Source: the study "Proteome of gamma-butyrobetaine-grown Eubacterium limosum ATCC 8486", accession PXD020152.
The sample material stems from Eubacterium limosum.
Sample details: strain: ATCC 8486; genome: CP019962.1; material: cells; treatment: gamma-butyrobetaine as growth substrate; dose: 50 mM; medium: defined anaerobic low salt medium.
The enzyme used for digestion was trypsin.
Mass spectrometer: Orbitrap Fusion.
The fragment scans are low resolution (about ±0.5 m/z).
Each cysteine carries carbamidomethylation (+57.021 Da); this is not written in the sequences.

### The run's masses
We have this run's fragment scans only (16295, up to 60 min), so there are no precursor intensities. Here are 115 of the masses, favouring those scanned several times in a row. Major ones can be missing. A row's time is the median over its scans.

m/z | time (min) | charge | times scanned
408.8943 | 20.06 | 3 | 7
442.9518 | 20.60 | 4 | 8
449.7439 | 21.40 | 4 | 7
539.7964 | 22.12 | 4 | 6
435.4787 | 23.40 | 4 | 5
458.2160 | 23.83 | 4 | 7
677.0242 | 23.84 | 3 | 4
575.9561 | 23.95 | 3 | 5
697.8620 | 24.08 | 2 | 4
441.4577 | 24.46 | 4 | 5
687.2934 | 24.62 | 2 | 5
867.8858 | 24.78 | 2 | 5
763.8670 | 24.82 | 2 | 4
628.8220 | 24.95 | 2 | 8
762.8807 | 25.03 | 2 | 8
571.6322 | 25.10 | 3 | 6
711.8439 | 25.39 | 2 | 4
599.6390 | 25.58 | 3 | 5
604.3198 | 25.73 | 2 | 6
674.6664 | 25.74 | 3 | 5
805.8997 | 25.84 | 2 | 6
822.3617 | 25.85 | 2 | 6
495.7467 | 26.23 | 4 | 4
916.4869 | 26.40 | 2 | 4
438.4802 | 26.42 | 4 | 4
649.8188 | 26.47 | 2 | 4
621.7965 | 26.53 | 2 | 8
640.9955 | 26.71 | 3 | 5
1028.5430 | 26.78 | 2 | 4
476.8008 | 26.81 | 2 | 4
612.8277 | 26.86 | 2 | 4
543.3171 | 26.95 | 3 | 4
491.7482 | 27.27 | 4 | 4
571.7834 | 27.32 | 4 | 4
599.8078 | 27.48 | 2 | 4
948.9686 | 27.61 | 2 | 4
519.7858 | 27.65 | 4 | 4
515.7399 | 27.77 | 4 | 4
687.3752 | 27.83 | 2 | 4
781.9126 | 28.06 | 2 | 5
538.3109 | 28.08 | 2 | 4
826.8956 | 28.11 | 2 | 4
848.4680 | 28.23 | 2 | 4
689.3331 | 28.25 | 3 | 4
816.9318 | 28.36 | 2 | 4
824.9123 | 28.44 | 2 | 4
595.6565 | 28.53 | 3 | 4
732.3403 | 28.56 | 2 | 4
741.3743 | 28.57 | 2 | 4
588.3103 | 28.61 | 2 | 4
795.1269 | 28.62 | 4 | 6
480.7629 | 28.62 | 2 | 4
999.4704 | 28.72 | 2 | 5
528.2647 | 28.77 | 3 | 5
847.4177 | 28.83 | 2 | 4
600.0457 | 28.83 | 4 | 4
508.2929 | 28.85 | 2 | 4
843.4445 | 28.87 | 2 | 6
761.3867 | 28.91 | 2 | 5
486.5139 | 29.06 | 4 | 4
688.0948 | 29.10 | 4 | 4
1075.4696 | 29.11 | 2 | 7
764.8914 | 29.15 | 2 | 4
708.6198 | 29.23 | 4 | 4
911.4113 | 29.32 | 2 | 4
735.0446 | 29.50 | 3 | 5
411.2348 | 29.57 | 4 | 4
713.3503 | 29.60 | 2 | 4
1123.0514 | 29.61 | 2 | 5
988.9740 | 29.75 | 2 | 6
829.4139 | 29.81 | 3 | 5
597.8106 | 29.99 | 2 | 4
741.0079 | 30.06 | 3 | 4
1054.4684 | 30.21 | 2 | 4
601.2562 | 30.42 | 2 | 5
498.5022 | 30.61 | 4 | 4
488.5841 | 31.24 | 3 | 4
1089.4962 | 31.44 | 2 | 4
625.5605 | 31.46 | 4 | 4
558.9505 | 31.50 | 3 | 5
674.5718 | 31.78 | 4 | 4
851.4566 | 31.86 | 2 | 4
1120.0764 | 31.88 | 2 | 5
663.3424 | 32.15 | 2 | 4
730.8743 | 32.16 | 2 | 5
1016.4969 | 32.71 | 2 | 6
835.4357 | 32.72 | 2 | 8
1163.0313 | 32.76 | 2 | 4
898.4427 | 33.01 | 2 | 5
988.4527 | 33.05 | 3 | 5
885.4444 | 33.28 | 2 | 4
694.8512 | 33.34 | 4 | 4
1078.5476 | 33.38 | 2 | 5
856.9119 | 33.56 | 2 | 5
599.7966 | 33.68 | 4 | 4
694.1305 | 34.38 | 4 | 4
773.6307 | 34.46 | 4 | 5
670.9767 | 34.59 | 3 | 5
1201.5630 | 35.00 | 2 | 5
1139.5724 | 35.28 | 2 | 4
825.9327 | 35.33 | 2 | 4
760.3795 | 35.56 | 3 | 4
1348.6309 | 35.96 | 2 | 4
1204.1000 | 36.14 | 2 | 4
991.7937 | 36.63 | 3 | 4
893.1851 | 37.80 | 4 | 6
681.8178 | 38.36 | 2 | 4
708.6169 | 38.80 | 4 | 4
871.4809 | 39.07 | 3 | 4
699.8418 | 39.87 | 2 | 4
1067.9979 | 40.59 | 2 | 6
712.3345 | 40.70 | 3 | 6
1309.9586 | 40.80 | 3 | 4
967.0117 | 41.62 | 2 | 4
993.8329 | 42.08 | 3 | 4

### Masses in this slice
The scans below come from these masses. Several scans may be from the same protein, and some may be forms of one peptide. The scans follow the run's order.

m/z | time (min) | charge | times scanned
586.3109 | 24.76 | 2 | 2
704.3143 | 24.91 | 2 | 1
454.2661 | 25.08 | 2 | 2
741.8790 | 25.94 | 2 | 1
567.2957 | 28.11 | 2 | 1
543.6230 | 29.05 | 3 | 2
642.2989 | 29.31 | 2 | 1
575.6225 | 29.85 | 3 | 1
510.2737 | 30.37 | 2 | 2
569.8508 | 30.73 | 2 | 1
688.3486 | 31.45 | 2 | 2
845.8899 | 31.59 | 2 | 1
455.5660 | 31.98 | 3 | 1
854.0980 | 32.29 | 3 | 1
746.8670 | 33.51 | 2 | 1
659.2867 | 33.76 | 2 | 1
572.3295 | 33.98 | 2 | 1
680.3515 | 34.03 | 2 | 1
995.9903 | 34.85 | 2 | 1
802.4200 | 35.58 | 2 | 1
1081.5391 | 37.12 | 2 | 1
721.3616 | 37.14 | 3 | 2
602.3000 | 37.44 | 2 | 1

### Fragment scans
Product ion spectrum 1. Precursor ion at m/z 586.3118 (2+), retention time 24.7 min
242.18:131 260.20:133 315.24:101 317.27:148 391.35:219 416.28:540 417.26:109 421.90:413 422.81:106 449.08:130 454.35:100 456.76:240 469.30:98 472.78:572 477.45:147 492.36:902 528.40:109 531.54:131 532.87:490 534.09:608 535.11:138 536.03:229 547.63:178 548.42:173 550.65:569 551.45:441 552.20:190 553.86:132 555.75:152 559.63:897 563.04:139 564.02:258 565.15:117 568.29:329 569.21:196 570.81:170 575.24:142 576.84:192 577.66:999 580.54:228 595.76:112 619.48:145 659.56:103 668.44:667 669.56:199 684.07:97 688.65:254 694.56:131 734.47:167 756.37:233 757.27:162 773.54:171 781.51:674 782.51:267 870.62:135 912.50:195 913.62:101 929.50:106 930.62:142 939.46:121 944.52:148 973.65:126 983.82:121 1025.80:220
Candidate sequences: {"TSAMLHDVGIK": "very strong"}
Fragment assignments: 317.27 = y3, 416.28 = y4, 668.44 = y6, 781.51 = y7, 492.36 = y9²⁺, 536.03 = y10²⁺, 756.37 = b7, 242.18 = b3-H2O, 260.20 = b3 or y2, 391.35 = b4 or y7²⁺, 456.76 = y8²⁺ or b9²⁺, 912.50 = y8 or b9, 577.66 = precursor-H2O²⁺, 417.26 = y4 13C, 669.56 = y6 13C, 782.51 = y7 13C

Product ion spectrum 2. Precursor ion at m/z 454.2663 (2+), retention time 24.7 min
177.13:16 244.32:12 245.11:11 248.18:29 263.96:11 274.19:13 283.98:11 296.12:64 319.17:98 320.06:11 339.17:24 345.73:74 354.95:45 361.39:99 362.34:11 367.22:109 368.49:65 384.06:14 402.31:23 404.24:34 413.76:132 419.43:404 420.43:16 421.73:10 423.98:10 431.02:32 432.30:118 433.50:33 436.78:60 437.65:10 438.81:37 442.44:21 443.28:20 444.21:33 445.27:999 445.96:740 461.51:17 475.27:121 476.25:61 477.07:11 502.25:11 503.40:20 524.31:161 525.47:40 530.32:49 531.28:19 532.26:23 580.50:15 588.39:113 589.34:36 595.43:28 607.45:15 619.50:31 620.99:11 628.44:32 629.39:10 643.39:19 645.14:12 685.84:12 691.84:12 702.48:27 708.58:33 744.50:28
Candidate sequences: {"QALAYITK": "very strong"}
Fragment assignments: 248.18 = y2, 361.39 = y3, 524.31 = y4, 595.43 = y5, 708.58 = y6, 354.95 = y6²⁺, 367.22 = b4-NH3, 530.32 = b5-NH3, 744.50 = b7-NH3, 445.27 = precursor-H2O²⁺, 362.34 = y3 13C, 525.47 = y4 13C, 531.28 = b5-NH3 13C

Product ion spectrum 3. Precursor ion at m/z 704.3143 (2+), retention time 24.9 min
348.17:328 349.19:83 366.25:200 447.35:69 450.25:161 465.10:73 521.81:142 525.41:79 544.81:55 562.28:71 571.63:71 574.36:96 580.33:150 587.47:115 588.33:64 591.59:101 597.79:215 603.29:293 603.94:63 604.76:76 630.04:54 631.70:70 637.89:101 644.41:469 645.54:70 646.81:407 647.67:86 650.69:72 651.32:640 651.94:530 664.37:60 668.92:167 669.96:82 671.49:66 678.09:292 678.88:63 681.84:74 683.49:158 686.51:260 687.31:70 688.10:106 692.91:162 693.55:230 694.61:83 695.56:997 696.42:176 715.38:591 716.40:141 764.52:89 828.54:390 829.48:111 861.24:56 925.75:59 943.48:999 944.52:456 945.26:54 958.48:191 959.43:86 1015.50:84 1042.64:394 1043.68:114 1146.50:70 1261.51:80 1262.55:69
Candidate sequences: {"DSYVDIAGHGMDK": "very strong"}
Fragment assignments: 450.25 = y4, 587.47 = y5, 644.41 = y6, 715.38 = y7, 828.54 = y8, 943.48 = y9, 1042.64 = y10, 521.81 = y10²⁺, 603.29 = y11²⁺, 646.81 = y12²⁺, 366.25 = b3, 580.33 = b5, 693.55 = b6, 764.52 = b7, 958.48 = b9, 1015.50 = b10, 1146.50 = b11, 1261.51 = b12, 637.89 = y12-H2O²⁺, 348.17 = b3-H2O, 447.35 = b4-H2O, 562.28 = b5-H2O, 695.56 = precursor-H2O²⁺, 645.54 = y6 13C, 694.61 = b6 13C, 716.40 = y7 13C, 829.48 = y8 13C, 944.52 = y9 13C, 959.43 = b9 13C, 1043.68 = y10 13C, 1262.55 = b12 13C

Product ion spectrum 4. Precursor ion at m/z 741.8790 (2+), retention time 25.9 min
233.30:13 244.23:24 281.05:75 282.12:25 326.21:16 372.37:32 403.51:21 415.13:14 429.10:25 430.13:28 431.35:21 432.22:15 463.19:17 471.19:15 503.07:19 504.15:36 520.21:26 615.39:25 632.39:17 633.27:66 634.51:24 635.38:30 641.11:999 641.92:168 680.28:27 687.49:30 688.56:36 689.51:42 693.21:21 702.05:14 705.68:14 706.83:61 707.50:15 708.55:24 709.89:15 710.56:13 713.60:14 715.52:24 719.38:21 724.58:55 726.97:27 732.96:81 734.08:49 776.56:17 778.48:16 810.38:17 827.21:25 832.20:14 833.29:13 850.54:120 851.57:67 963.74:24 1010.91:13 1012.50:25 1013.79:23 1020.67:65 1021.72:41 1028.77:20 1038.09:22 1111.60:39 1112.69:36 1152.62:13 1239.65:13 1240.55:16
Candidate sequences: {"SDPYGIYSEVKPK": "very strong"}
Fragment assignments: 244.23 = y2, 372.37 = y3, 687.49 = y6, 850.54 = y7, 963.74 = y8, 1020.67 = y9, 641.11 = y11²⁺, 520.21 = b5, 633.27 = b6, 1012.50 = b9, 1111.60 = b10, 1239.65 = b11, 615.39 = b6-H2O, 732.96 = precursor-H2O²⁺, 851.57 = y7 13C, 1021.72 = y9 13C

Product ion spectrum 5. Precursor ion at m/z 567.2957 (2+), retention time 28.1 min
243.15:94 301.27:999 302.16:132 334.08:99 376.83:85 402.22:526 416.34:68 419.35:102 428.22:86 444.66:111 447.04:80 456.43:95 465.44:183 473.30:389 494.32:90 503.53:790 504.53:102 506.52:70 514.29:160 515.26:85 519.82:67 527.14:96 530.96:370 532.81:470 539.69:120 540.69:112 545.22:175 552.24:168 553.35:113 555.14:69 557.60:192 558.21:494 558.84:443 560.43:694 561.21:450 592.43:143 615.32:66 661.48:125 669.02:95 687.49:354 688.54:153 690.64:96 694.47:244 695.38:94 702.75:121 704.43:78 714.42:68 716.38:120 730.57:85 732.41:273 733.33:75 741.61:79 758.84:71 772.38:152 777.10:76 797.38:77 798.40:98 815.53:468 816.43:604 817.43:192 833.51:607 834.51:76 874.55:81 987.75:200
Candidate sequences: {"FGLEDVATPGK": "very strong"}
Fragment assignments: 301.27 = y3, 402.22 = y4, 473.30 = y5, 687.49 = y7, 816.43 = y8, 465.44 = y9²⁺, 661.48 = b6, 732.41 = b7, 833.51 = b8, 714.42 = b7-H2O, 419.35 = a4, 704.43 = a7, 558.21 = precursor-H2O²⁺, 688.54 = y7 13C, 733.33 = b7 13C, 817.43 = y8 13C, 834.51 = b8 13C

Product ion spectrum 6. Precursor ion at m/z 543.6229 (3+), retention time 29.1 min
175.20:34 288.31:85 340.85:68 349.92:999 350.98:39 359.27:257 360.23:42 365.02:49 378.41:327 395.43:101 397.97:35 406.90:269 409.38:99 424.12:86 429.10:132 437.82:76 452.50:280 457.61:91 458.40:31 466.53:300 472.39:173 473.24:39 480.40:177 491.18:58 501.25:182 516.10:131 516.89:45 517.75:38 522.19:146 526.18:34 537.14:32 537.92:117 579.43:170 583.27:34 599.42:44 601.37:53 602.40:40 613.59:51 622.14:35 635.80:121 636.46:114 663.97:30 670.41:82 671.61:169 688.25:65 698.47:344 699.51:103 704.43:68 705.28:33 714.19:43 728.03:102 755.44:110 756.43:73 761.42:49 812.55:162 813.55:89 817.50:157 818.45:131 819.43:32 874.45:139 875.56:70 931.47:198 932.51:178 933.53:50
Candidate sequences: {"INHAYAFGGPELAIR": "very strong"}
Fragment assignments: 175.20 = y1, 288.31 = y2, 359.27 = y3, 472.39 = y4, 601.37 = y5, 698.47 = y6, 349.92 = y6²⁺, 755.44 = y7, 378.41 = y7²⁺, 812.55 = y8, 406.90 = y8²⁺, 480.40 = y9²⁺, 516.10 = y10²⁺, 599.42 = b5, 670.41 = b6, 817.50 = b7, 409.38 = b7²⁺, 874.45 = b8, 437.82 = b8²⁺, 931.47 = b9, 466.53 = b9²⁺, 579.43 = b11²⁺, 635.80 = b12²⁺, 671.61 = b13²⁺, 728.03 = b14²⁺, 537.92 = precursor-H2O³⁺, 360.23 = y3 13C, 473.24 = y4 13C, 699.51 = y6 13C, 813.55 = y8 13C, 875.56 = b8 13C

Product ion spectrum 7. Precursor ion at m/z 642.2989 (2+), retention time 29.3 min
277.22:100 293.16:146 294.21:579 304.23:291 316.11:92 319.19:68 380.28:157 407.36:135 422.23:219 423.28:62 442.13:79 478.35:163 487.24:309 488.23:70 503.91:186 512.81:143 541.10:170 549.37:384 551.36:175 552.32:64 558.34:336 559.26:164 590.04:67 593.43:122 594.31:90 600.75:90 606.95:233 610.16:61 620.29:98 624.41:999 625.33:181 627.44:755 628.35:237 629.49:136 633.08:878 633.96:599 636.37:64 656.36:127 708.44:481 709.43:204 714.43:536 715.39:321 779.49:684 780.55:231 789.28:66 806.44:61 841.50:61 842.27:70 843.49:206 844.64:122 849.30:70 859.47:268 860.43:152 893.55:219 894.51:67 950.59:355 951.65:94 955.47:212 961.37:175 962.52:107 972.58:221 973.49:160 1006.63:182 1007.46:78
Candidate sequences: {"EGFGNADDAIFK": "very strong"}
Fragment assignments: 294.21 = y2, 407.36 = y3, 478.35 = y4, 593.43 = y5, 708.44 = y6, 779.49 = y7, 893.55 = y8, 950.59 = y9, 549.37 = y10²⁺, 806.44 = b8, 277.22 = y2-NH3, 487.24 = b5-H2O, 558.34 = b6-H2O, 789.28 = b8-NH3, 859.47 = b9-H2O, 972.58 = b10-H2O, 633.08 = precursor-H2O²⁺, 709.43 = y6 13C, 780.55 = y7 13C, 894.51 = y8 13C, 951.65 = y9 13C

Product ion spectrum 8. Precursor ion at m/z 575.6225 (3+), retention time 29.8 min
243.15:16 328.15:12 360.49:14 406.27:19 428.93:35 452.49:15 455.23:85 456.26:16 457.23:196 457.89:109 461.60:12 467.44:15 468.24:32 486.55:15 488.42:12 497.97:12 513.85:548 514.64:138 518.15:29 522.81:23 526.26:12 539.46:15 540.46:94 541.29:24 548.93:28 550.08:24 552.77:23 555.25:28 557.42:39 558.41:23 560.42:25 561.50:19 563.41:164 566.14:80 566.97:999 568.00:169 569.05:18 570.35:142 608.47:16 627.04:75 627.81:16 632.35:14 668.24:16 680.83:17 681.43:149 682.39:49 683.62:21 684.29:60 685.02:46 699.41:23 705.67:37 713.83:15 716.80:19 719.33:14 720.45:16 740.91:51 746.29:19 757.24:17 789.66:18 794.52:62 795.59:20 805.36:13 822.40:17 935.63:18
Candidate sequences: {"EDLDLILGHPMAGSEK": "very strong"}
Fragment assignments: 428.93 = y8²⁺, 457.23 = y9²⁺, 513.85 = y10²⁺, 570.35 = y11²⁺, 627.04 = y12²⁺, 684.29 = y13²⁺, 740.91 = y14²⁺, 699.41 = b6, 455.23 = b4-H2O, 681.43 = b6-H2O, 794.52 = b7-H2O, 456.26 = b4-H2O 13C, 682.39 = b6-H2O 13C, 795.59 = b7-H2O 13C

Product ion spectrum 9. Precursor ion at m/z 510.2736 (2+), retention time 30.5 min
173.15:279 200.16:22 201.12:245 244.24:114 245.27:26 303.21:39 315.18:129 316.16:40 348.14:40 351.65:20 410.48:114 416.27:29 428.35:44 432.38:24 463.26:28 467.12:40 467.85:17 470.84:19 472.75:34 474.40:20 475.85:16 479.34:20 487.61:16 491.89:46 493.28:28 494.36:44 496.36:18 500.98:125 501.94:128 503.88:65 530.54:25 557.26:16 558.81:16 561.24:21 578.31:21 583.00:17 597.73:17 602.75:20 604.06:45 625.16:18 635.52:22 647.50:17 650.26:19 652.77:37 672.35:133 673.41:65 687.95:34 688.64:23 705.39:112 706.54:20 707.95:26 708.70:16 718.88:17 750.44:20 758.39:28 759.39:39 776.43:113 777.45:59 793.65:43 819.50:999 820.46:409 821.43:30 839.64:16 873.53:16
Candidate sequences: {"SLFDEIAPK": "very strong"}
Fragment assignments: 244.24 = y2, 315.18 = y3, 428.35 = y4, 672.35 = y6, 819.50 = y7, 410.48 = y7²⁺, 201.12 = b2, 348.14 = b3, 463.26 = b4, 705.39 = b6, 776.43 = b7, 758.39 = b7-H2O, 173.15 = a2, 673.41 = y6 13C, 706.54 = b6 13C, 777.45 = b7 13C, 820.46 = y7 13C

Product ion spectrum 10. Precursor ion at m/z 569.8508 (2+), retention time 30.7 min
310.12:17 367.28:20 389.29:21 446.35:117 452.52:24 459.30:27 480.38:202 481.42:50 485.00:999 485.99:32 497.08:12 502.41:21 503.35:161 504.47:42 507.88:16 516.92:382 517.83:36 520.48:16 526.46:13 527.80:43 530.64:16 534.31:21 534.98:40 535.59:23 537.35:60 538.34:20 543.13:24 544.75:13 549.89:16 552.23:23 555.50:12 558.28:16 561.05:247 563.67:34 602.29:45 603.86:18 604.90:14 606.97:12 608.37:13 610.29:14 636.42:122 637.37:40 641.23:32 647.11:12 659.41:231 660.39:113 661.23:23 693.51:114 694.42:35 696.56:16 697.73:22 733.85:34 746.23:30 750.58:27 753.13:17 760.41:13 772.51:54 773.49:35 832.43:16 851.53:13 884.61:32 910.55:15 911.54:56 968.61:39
Candidate sequences: {"GLPVLGVGGTIR": "very strong"}
Fragment assignments: 389.29 = y3, 446.35 = y4, 503.35 = y5, 602.29 = y6, 659.41 = y7, 772.51 = y8, 968.61 = y10, 485.00 = y10²⁺, 367.28 = b4, 480.38 = b5, 537.35 = b6, 636.42 = b7, 693.51 = b8, 750.58 = b9, 561.05 = precursor-H2O²⁺, 481.42 = b5 13C, 504.47 = y5 13C, 538.34 = b6 13C, 637.37 = b7 13C, 660.39 = y7 13C, 694.42 = b8 13C, 773.49 = y8 13C

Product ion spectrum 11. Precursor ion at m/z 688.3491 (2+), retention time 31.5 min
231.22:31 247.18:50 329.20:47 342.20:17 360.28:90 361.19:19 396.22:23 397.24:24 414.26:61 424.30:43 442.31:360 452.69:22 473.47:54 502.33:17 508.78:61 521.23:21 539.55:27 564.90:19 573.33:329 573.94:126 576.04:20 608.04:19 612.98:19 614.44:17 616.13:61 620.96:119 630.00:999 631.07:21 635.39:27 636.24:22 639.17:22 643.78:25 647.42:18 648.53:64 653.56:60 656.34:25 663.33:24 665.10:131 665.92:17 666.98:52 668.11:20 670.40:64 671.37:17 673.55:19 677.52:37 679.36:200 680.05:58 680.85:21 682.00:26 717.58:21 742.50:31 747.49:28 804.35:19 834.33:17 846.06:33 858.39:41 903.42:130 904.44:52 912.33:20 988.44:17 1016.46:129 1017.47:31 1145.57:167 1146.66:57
Candidate sequences: {"RGDGAEM[+15.9949]AVIELV": "very strong"}
Fragment assignments: 231.22 = y2, 360.28 = y3, 473.47 = y4, 329.20 = b3, 804.35 = b8, 903.42 = b9, 1016.46 = b10, 1145.57 = b11, 573.33 = b11²⁺, 630.00 = b12²⁺, 620.96 = b12-H2O²⁺, 679.36 = precursor-H2O²⁺, 361.19 = y3 13C, 904.44 = b9 13C, 1017.47 = b10 13C, 1146.66 = b11 13C

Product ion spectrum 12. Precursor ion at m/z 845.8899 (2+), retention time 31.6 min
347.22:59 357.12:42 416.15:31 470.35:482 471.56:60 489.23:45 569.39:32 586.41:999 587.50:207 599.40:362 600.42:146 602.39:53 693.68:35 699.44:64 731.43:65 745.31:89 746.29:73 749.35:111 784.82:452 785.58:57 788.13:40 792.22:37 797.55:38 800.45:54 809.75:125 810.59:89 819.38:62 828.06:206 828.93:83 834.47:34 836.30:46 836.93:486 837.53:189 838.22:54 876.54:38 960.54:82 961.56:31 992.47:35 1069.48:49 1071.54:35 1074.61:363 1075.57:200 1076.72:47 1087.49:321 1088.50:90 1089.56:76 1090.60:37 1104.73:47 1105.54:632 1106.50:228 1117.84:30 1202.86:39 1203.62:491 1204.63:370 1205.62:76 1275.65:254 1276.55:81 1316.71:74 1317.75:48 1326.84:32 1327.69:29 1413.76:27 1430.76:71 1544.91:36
Candidate sequences: {"DSGGVWECTIPDLNK": "very strong"}
Fragment assignments: 489.23 = y4, 586.41 = y5, 699.44 = y6, 800.45 = y7, 960.54 = y8, 1275.65 = y10, 745.31 = y13²⁺, 416.15 = b5, 602.39 = b6, 731.43 = b7, 992.47 = b9, 1105.54 = b10, 1430.76 = b13, 1544.91 = b14, 569.39 = y5-NH3, 1071.54 = y9-H2O, 1413.76 = y12-H2O, 1087.49 = b10-H2O, 836.93 = precursor-H2O²⁺, 587.50 = y5 13C, 961.56 = y8 13C, 1088.50 = b10-H2O 13C, 1106.50 = b10 13C, 1276.55 = y10 13C

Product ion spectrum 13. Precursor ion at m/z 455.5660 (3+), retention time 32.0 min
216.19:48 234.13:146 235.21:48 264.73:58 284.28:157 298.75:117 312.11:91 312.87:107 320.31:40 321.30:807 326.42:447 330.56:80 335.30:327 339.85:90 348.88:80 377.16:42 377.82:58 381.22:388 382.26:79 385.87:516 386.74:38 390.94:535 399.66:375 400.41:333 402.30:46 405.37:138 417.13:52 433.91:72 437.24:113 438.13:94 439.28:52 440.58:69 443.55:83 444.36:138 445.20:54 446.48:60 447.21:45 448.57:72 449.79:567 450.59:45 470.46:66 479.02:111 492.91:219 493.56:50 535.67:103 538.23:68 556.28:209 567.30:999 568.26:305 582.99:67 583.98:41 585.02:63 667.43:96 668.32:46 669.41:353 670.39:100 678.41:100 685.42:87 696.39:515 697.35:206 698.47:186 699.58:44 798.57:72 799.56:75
Candidate sequences: {"SLHAFLEDAFSK": "very strong"}
Fragment assignments: 234.13 = y2, 381.22 = y3, 567.30 = y5, 284.28 = y5²⁺, 696.39 = y6, 348.88 = y6²⁺, 405.37 = y7²⁺, 479.02 = y8²⁺, 582.99 = y10²⁺, 556.28 = b5, 669.41 = b6, 335.30 = b6²⁺, 798.57 = b7, 399.66 = b7²⁺, 492.91 = b9²⁺, 216.19 = y2-H2O, 339.85 = y6-H2O²⁺, 326.42 = b6-H2O²⁺, 390.94 = b7-H2O²⁺, 449.79 = precursor-H2O³⁺, 382.26 = y3 13C, 568.26 = y5 13C, 670.39 = b6 13C, 697.35 = y6 13C

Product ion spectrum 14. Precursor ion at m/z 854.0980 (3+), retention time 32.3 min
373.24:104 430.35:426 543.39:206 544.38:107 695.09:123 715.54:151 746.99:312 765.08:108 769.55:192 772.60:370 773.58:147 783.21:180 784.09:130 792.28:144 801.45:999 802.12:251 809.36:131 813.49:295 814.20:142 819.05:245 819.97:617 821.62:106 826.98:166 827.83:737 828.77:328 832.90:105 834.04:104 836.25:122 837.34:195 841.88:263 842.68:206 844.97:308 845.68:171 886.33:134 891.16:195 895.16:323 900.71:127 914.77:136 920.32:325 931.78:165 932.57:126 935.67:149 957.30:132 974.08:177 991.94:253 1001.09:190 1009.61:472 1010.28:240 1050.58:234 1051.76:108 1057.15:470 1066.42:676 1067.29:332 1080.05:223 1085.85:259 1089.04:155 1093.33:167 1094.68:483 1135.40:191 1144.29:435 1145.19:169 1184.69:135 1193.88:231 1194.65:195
Candidate sequences: {"DTILTHCNAGALATADYGTALGVVR": "very strong"}
Fragment assignments: 373.24 = y3, 430.35 = y4, 543.39 = y5, 715.54 = y7, 772.60 = y8, 935.67 = y9, 1050.58 = y10, 895.16 = b17²⁺, 974.08 = b19²⁺, 1066.42 = b21²⁺, 1094.68 = b22²⁺, 1144.29 = b23²⁺, 1193.88 = b24²⁺, 746.99 = b15-H2O²⁺, 1057.15 = b21-H2O²⁺, 813.49 = b16²⁺ or a7, 773.58 = y8 13C, 1051.76 = y10 13C

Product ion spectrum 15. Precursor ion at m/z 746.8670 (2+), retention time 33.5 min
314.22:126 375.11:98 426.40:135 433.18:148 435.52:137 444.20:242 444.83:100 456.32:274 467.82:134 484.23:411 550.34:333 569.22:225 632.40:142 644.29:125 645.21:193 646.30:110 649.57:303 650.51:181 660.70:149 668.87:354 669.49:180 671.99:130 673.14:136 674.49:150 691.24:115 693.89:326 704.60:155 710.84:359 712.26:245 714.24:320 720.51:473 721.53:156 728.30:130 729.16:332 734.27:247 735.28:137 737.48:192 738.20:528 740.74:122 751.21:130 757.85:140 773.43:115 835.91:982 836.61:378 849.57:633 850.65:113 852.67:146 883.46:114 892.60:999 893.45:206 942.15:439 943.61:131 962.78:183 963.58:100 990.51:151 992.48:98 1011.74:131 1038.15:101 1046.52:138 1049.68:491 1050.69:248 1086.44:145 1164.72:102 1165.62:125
Candidate sequences: {"VGGN[+0.9840]DSLEAVDFLR": "strong"}
Fragment assignments: 550.34 = y4, 649.57 = y5, 720.51 = y6, 849.57 = y7, 1049.68 = y9, 1164.72 = y10, 668.87 = y12²⁺, 444.20 = b5, 644.29 = b7, 773.43 = b8, 943.61 = b10, 632.40 = y5-NH3, 738.20 = precursor-H2O²⁺, 721.53 = y6 13C, 850.65 = y7 13C, 1050.69 = y9 13C

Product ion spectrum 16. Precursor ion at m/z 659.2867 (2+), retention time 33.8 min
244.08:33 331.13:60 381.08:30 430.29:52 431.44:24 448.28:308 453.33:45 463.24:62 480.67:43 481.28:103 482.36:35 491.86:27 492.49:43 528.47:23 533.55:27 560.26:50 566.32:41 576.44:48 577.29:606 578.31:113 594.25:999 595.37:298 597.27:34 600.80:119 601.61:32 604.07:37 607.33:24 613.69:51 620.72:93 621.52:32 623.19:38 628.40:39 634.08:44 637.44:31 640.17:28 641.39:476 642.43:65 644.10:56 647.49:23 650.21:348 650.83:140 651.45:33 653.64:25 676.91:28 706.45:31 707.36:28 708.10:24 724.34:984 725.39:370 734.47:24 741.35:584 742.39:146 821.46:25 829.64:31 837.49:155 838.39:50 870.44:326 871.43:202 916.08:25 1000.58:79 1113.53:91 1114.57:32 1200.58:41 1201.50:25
Candidate sequences: {"MDAYIFEDQSV": "very strong"}
Fragment assignments: 448.28 = y4, 577.29 = y5, 724.34 = y6, 837.49 = y7, 1000.58 = y8, 481.28 = b4, 594.25 = b5, 741.35 = b6, 870.44 = b7, 1113.53 = b9, 1200.58 = b10, 430.29 = y4-H2O, 560.26 = y5-NH3, 706.45 = y6-H2O, 463.24 = b4-H2O, 453.33 = a4, 566.32 = a5, 650.21 = precursor-H2O²⁺, 482.36 = b4 13C, 578.31 = y5 13C, 595.37 = b5 13C, 725.39 = y6 13C, 742.39 = b6 13C, 838.39 = y7 13C, 871.43 = b7 13C, 1114.57 = b9 13C, 1201.50 = b10 13C

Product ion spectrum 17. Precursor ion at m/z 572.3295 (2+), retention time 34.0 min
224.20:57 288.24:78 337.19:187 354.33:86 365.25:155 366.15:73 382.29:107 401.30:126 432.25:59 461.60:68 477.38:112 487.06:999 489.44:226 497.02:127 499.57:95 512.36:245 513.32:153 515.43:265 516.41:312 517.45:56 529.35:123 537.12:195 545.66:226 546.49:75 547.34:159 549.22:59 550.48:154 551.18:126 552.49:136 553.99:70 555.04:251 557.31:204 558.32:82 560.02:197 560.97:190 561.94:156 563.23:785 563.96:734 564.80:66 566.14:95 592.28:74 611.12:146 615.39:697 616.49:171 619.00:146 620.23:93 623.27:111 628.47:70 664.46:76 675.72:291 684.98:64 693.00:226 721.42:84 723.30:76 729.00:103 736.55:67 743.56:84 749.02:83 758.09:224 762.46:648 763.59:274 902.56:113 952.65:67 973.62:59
Candidate sequences: {"NGPIFVDLIR": "very strong"}
Fragment assignments: 288.24 = y2, 401.30 = y3, 516.41 = y4, 615.39 = y5, 762.46 = y6, 487.06 = y8²⁺, 515.43 = y9²⁺, 382.29 = b4, 529.35 = b5, 628.47 = b6, 743.56 = b7, 365.25 = b4-NH3, 952.65 = b9-NH3, 354.33 = a4, 563.23 = precursor-H2O²⁺, 517.45 = y4 13C, 616.49 = y5 13C, 763.59 = y6 13C

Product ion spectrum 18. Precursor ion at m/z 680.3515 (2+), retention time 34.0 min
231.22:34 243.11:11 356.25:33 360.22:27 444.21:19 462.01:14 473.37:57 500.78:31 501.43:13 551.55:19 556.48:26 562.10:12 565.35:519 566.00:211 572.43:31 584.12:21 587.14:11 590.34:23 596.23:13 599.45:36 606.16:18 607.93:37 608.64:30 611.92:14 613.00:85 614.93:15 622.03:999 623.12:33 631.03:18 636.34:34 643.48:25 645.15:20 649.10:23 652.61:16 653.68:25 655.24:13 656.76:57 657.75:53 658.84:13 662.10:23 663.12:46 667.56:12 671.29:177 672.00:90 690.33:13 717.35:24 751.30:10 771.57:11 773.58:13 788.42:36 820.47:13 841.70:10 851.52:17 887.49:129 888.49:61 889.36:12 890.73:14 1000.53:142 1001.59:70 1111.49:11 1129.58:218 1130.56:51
Compared with scan 11, this peptide measures about 16.00 Da lighter. Shared peaks include that scan's y2, y3 and y4. Shifted by that mass, divided by the ion's charge: scan 11's b8 to 788.42, b9 to 887.49, b10 to 1000.53, b11 to 1129.58, b11²⁺ to 565.35.
Candidate sequences: {"RGDGAEMAVIELV": "very strong"}
Fragment assignments: 231.22 = y2, 360.22 = y3, 473.37 = y4, 572.43 = y5, 643.48 = y6, 717.35 = b7, 788.42 = b8, 887.49 = b9, 1000.53 = b10, 500.78 = b10²⁺, 1129.58 = b11, 565.35 = b11²⁺, 622.03 = b12²⁺, 613.00 = b12-H2O²⁺, 671.29 = precursor-H2O²⁺, 888.49 = b9 13C, 1001.59 = b10 13C, 1130.56 = b11 13C

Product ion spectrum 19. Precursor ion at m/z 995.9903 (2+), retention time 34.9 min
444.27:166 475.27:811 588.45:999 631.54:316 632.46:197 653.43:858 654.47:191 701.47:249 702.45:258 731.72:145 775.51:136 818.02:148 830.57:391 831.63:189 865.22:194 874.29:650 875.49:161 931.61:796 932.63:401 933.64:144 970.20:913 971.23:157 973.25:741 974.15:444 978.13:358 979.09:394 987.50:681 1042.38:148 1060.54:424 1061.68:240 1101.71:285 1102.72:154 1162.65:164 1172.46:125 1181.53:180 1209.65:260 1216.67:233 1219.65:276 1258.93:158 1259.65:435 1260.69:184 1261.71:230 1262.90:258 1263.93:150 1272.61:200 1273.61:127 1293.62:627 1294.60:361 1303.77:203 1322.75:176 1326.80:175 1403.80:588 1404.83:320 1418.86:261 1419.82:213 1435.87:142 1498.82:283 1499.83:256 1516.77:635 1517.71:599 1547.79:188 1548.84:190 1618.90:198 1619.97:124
Candidate sequences: {"MIQAEDSDGLTEILSNVR": "very strong"}
Fragment assignments: 475.27 = y4, 588.45 = y5, 701.47 = y6, 830.57 = y7, 931.61 = y8, 1101.71 = y10, 1216.67 = y11, 1303.77 = y12, 1418.86 = y13, 1547.79 = y14, 1618.90 = y15, 874.29 = y16²⁺, 444.27 = b4, 775.51 = b7, 1060.54 = b10, 1403.80 = b13, 1516.77 = b14, 1272.61 = b12-H2O, 1498.82 = b14-H2O, 831.63 = y7 13C, 932.63 = y8 13C, 1061.68 = b10 13C, 1102.72 = y10 13C, 1404.83 = b13 13C, 1419.82 = y13 13C, 1499.83 = b14-H2O 13C, 1517.71 = b14 13C, 1548.84 = y14 13C, 1619.97 = y15 13C

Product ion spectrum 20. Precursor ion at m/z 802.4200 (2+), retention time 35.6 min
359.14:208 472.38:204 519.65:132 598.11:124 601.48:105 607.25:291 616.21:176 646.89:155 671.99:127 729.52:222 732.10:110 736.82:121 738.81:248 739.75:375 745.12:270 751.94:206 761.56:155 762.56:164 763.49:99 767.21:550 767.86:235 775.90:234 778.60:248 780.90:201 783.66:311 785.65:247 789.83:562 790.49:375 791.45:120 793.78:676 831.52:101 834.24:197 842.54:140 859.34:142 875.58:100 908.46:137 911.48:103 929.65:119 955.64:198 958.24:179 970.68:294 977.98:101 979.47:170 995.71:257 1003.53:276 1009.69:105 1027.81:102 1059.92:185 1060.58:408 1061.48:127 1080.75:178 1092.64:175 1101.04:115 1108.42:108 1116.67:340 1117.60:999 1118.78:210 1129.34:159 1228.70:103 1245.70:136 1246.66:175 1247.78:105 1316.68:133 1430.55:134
Candidate sequences: {"EDIEFQLQELALR": "very strong"}
Fragment assignments: 359.14 = y3, 472.38 = y4, 601.48 = y5, 729.52 = y6, 842.54 = y7, 970.68 = y8, 1117.60 = y9, 1246.66 = y10, 875.58 = b7, 1003.53 = b8, 1245.70 = b10, 1316.68 = b11, 1228.70 = y10-H2O or b10-NH3, 793.78 = precursor-H2O²⁺, 1118.78 = y9 13C, 1247.78 = y10 13C

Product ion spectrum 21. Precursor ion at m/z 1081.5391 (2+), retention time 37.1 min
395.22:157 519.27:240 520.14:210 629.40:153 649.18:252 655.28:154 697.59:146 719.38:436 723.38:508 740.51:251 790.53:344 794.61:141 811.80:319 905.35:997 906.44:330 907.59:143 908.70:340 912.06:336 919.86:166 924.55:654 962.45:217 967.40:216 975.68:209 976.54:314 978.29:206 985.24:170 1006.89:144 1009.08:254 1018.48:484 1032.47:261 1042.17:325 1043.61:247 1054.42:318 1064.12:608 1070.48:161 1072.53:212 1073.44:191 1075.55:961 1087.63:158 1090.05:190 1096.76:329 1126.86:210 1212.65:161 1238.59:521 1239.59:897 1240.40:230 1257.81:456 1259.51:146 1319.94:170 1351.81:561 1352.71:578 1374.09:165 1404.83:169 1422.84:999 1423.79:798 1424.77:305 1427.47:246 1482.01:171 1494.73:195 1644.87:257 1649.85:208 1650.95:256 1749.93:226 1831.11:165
Candidate sequences: {"NGEIVNIALYGIDAAEGETGR": "very strong"}
Fragment assignments: 519.27 = y5, 719.38 = y7, 790.53 = y8, 905.35 = y9, 1018.48 = y10, 1075.55 = y11, 1238.59 = y12, 1351.81 = y13, 1422.84 = y14, 1649.85 = y16, 740.51 = b7, 924.55 = b9, 1087.63 = b10, 1257.81 = b12, 723.38 = b7-NH3, 794.61 = b8-NH3, 1070.48 = b10-NH3, 1072.53 = precursor-H2O²⁺, 906.44 = y9 13C, 1352.71 = y13 13C, 1423.79 = y14 13C, 1650.95 = y16 13C

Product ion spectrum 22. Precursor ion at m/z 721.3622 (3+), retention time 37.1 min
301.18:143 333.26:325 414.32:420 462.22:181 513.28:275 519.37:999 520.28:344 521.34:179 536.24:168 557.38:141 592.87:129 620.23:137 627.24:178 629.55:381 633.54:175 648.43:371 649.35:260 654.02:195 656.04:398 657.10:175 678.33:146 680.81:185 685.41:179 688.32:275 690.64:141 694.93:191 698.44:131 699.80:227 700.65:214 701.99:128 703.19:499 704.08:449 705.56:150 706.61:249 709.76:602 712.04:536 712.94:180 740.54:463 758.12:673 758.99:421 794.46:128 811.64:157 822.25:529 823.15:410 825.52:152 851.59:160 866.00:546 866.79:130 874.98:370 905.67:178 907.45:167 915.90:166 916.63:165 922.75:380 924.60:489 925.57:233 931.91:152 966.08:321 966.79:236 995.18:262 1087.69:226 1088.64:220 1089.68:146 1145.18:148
Same neutral mass as scan 21, in a different charge state and at about the same time. Recurring here: that scan's b7, b9, b10 and y5.
Candidate sequences: {"NGEIVNIALYGIDAAEGETGR": "very strong"}
Fragment assignments: 333.26 = y3, 462.22 = y4, 519.37 = y5, 648.43 = y6, 712.04 = y14²⁺, 825.52 = y16²⁺, 874.98 = y17²⁺, 931.91 = y18²⁺, 301.18 = b3, 414.32 = b4, 513.28 = b5, 740.54 = b7, 811.64 = b8, 924.60 = b9, 1087.69 = b10, 629.55 = b12²⁺, 758.12 = b15²⁺, 966.08 = b19²⁺, 794.46 = b8-NH3, 520.28 = y5 13C, 925.57 = b9 13C

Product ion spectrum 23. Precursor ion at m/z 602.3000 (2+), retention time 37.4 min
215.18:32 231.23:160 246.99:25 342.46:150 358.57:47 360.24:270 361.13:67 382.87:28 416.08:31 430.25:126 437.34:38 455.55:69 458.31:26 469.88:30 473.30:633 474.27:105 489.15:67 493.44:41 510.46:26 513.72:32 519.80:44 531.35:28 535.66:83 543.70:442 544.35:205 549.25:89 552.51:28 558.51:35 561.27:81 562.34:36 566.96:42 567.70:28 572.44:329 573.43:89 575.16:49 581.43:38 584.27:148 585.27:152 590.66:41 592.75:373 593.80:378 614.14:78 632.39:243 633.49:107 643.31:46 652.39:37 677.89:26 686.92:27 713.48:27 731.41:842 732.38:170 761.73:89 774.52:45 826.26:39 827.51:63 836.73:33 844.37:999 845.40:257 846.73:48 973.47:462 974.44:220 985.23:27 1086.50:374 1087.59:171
Relative to scan 18, the neutral mass is about 156.10 Da lighter. Shared peaks include that scan's y2, y3, y4, y5 and y6. Shifted by that mass: that scan's b7 to 561.27 (b6 here), b8 to 632.39 (b7 here), b9 to 731.41 (b8 here), b10 to 844.37 (b9 here), b11 to 973.47 (b10 here).
Candidate sequences: {"GDGAEMAVIELV": "very strong"}
Fragment assignments: 231.23 = y2, 360.24 = y3, 473.30 = y4, 572.44 = y5, 643.31 = y6, 774.52 = y7, 430.25 = b5, 561.27 = b6, 632.39 = b7, 731.41 = b8, 844.37 = b9, 973.47 = b10, 1086.50 = b11, 614.14 = b7-H2O, 361.13 = y3 13C, 474.27 = y4 13C, 562.34 = b6 13C, 573.43 = y5 13C, 633.49 = b7 13C, 732.38 = b8 13C, 845.40 = b9 13C, 1087.59 = b11 13C

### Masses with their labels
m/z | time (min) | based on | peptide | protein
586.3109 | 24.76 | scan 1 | TSAMLHDVGIK | Ppx/GppA phosphatase family protein (A0ABT5UNN7)
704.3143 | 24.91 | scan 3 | DSYVDIAGHGMDK | LytR family transcriptional regulator (A0AAC9QV65)
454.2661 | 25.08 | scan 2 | QALAYITK | rplQ
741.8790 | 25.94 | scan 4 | SDPYGIYSEVKPK | glgB
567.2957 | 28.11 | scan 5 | FGLEDVATPGK | Ppx/GppA phosphatase family protein (A0ABT5UNN7)
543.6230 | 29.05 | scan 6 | INHAYAFGGPELAIR | LytR family transcriptional regulator (A0AAC9QV65)
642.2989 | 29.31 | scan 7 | EGFGNADDAIFK | Prephenate dehydrogenase (A0AAC9QRV0)
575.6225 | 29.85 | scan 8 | EDLDLILGHPMAGSEK | Prephenate dehydrogenase (A0AAC9QRV0)
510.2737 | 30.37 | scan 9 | SLFDEIAPK | rplQ
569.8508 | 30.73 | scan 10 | GLPVLGVGGTIR | Ppx/GppA phosphatase family protein (A0ABT5UNN7)
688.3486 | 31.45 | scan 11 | RGDGAEM[+15.9949]AVIELV | rplQ
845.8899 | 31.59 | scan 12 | DSGGVWECTIPDLNK | glgB
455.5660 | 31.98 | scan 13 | SLHAFLEDAFSK | Ppx/GppA phosphatase family protein (A0ABT5UNN7)
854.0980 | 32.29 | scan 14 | DTILTHCNAGALATADYGTALGVVR | mtnA
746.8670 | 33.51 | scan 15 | VGGN[+0.9840]DSLEAVDFLR | glgB
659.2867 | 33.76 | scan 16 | MDAYIFEDQSV | LytR family transcriptional regulator (A0AAC9QV65)
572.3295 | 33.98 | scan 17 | NGPIFVDLIR | Ppx/GppA phosphatase family protein (A0ABT5UNN7)
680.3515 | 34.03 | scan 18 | RGDGAEMAVIELV | rplQ
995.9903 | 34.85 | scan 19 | MIQAEDSDGLTEILSNVR | Prephenate dehydrogenase (A0AAC9QRV0)
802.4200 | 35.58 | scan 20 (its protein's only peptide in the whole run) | EDIEFQLQELALR | recD2 (rests on one peptide)
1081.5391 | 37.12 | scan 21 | NGEIVNIALYGIDAAEGETGR | LytR family transcriptional regulator (A0AAC9QV65)
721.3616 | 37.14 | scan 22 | NGEIVNIALYGIDAAEGETGR | LytR family transcriptional regulator (A0AAC9QV65)
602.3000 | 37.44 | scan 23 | GDGAEMAVIELV | rplQ

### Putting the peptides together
- Scans 1, 5, 10, 13 and 17: 5 peptides of Ppx/GppA phosphatase family protein (PTZ04_09785, A0ABT5UNN7). These scans cover residues 90-99, 168-178, 181-192, 201-212 and 363-373 of its 509 residues.
- Scans 2, 9, 11, 18 and 23: 4 peptides of Large ribosomal subunit protein bL17 (rplQ, A0AAC9QT67). These scans cover residues 62-69, 75-83 and 101-113 of its 113 residues.
- Scans 3, 6, 16, 21 and 22: 4 peptides of LytR family transcriptional regulator (B2M23_14055, A0AAC9QV65). These scans cover residues 64-84, 108-135 and 303-313 of its 313 residues.
- Scans 4, 12 and 15: 3 peptides of 1,4-alpha-glucan branching enzyme GlgB (glgB, A0AAC9W246). These scans cover residues 64-78, 97-109 and 318-331 of its 671 residues.
- Scans 7, 8 and 19: 3 peptides of Prephenate dehydrogenase (B2M23_03870, A0AAC9QRV0). These scans cover residues 118-145 and 262-279 of its 300 residues.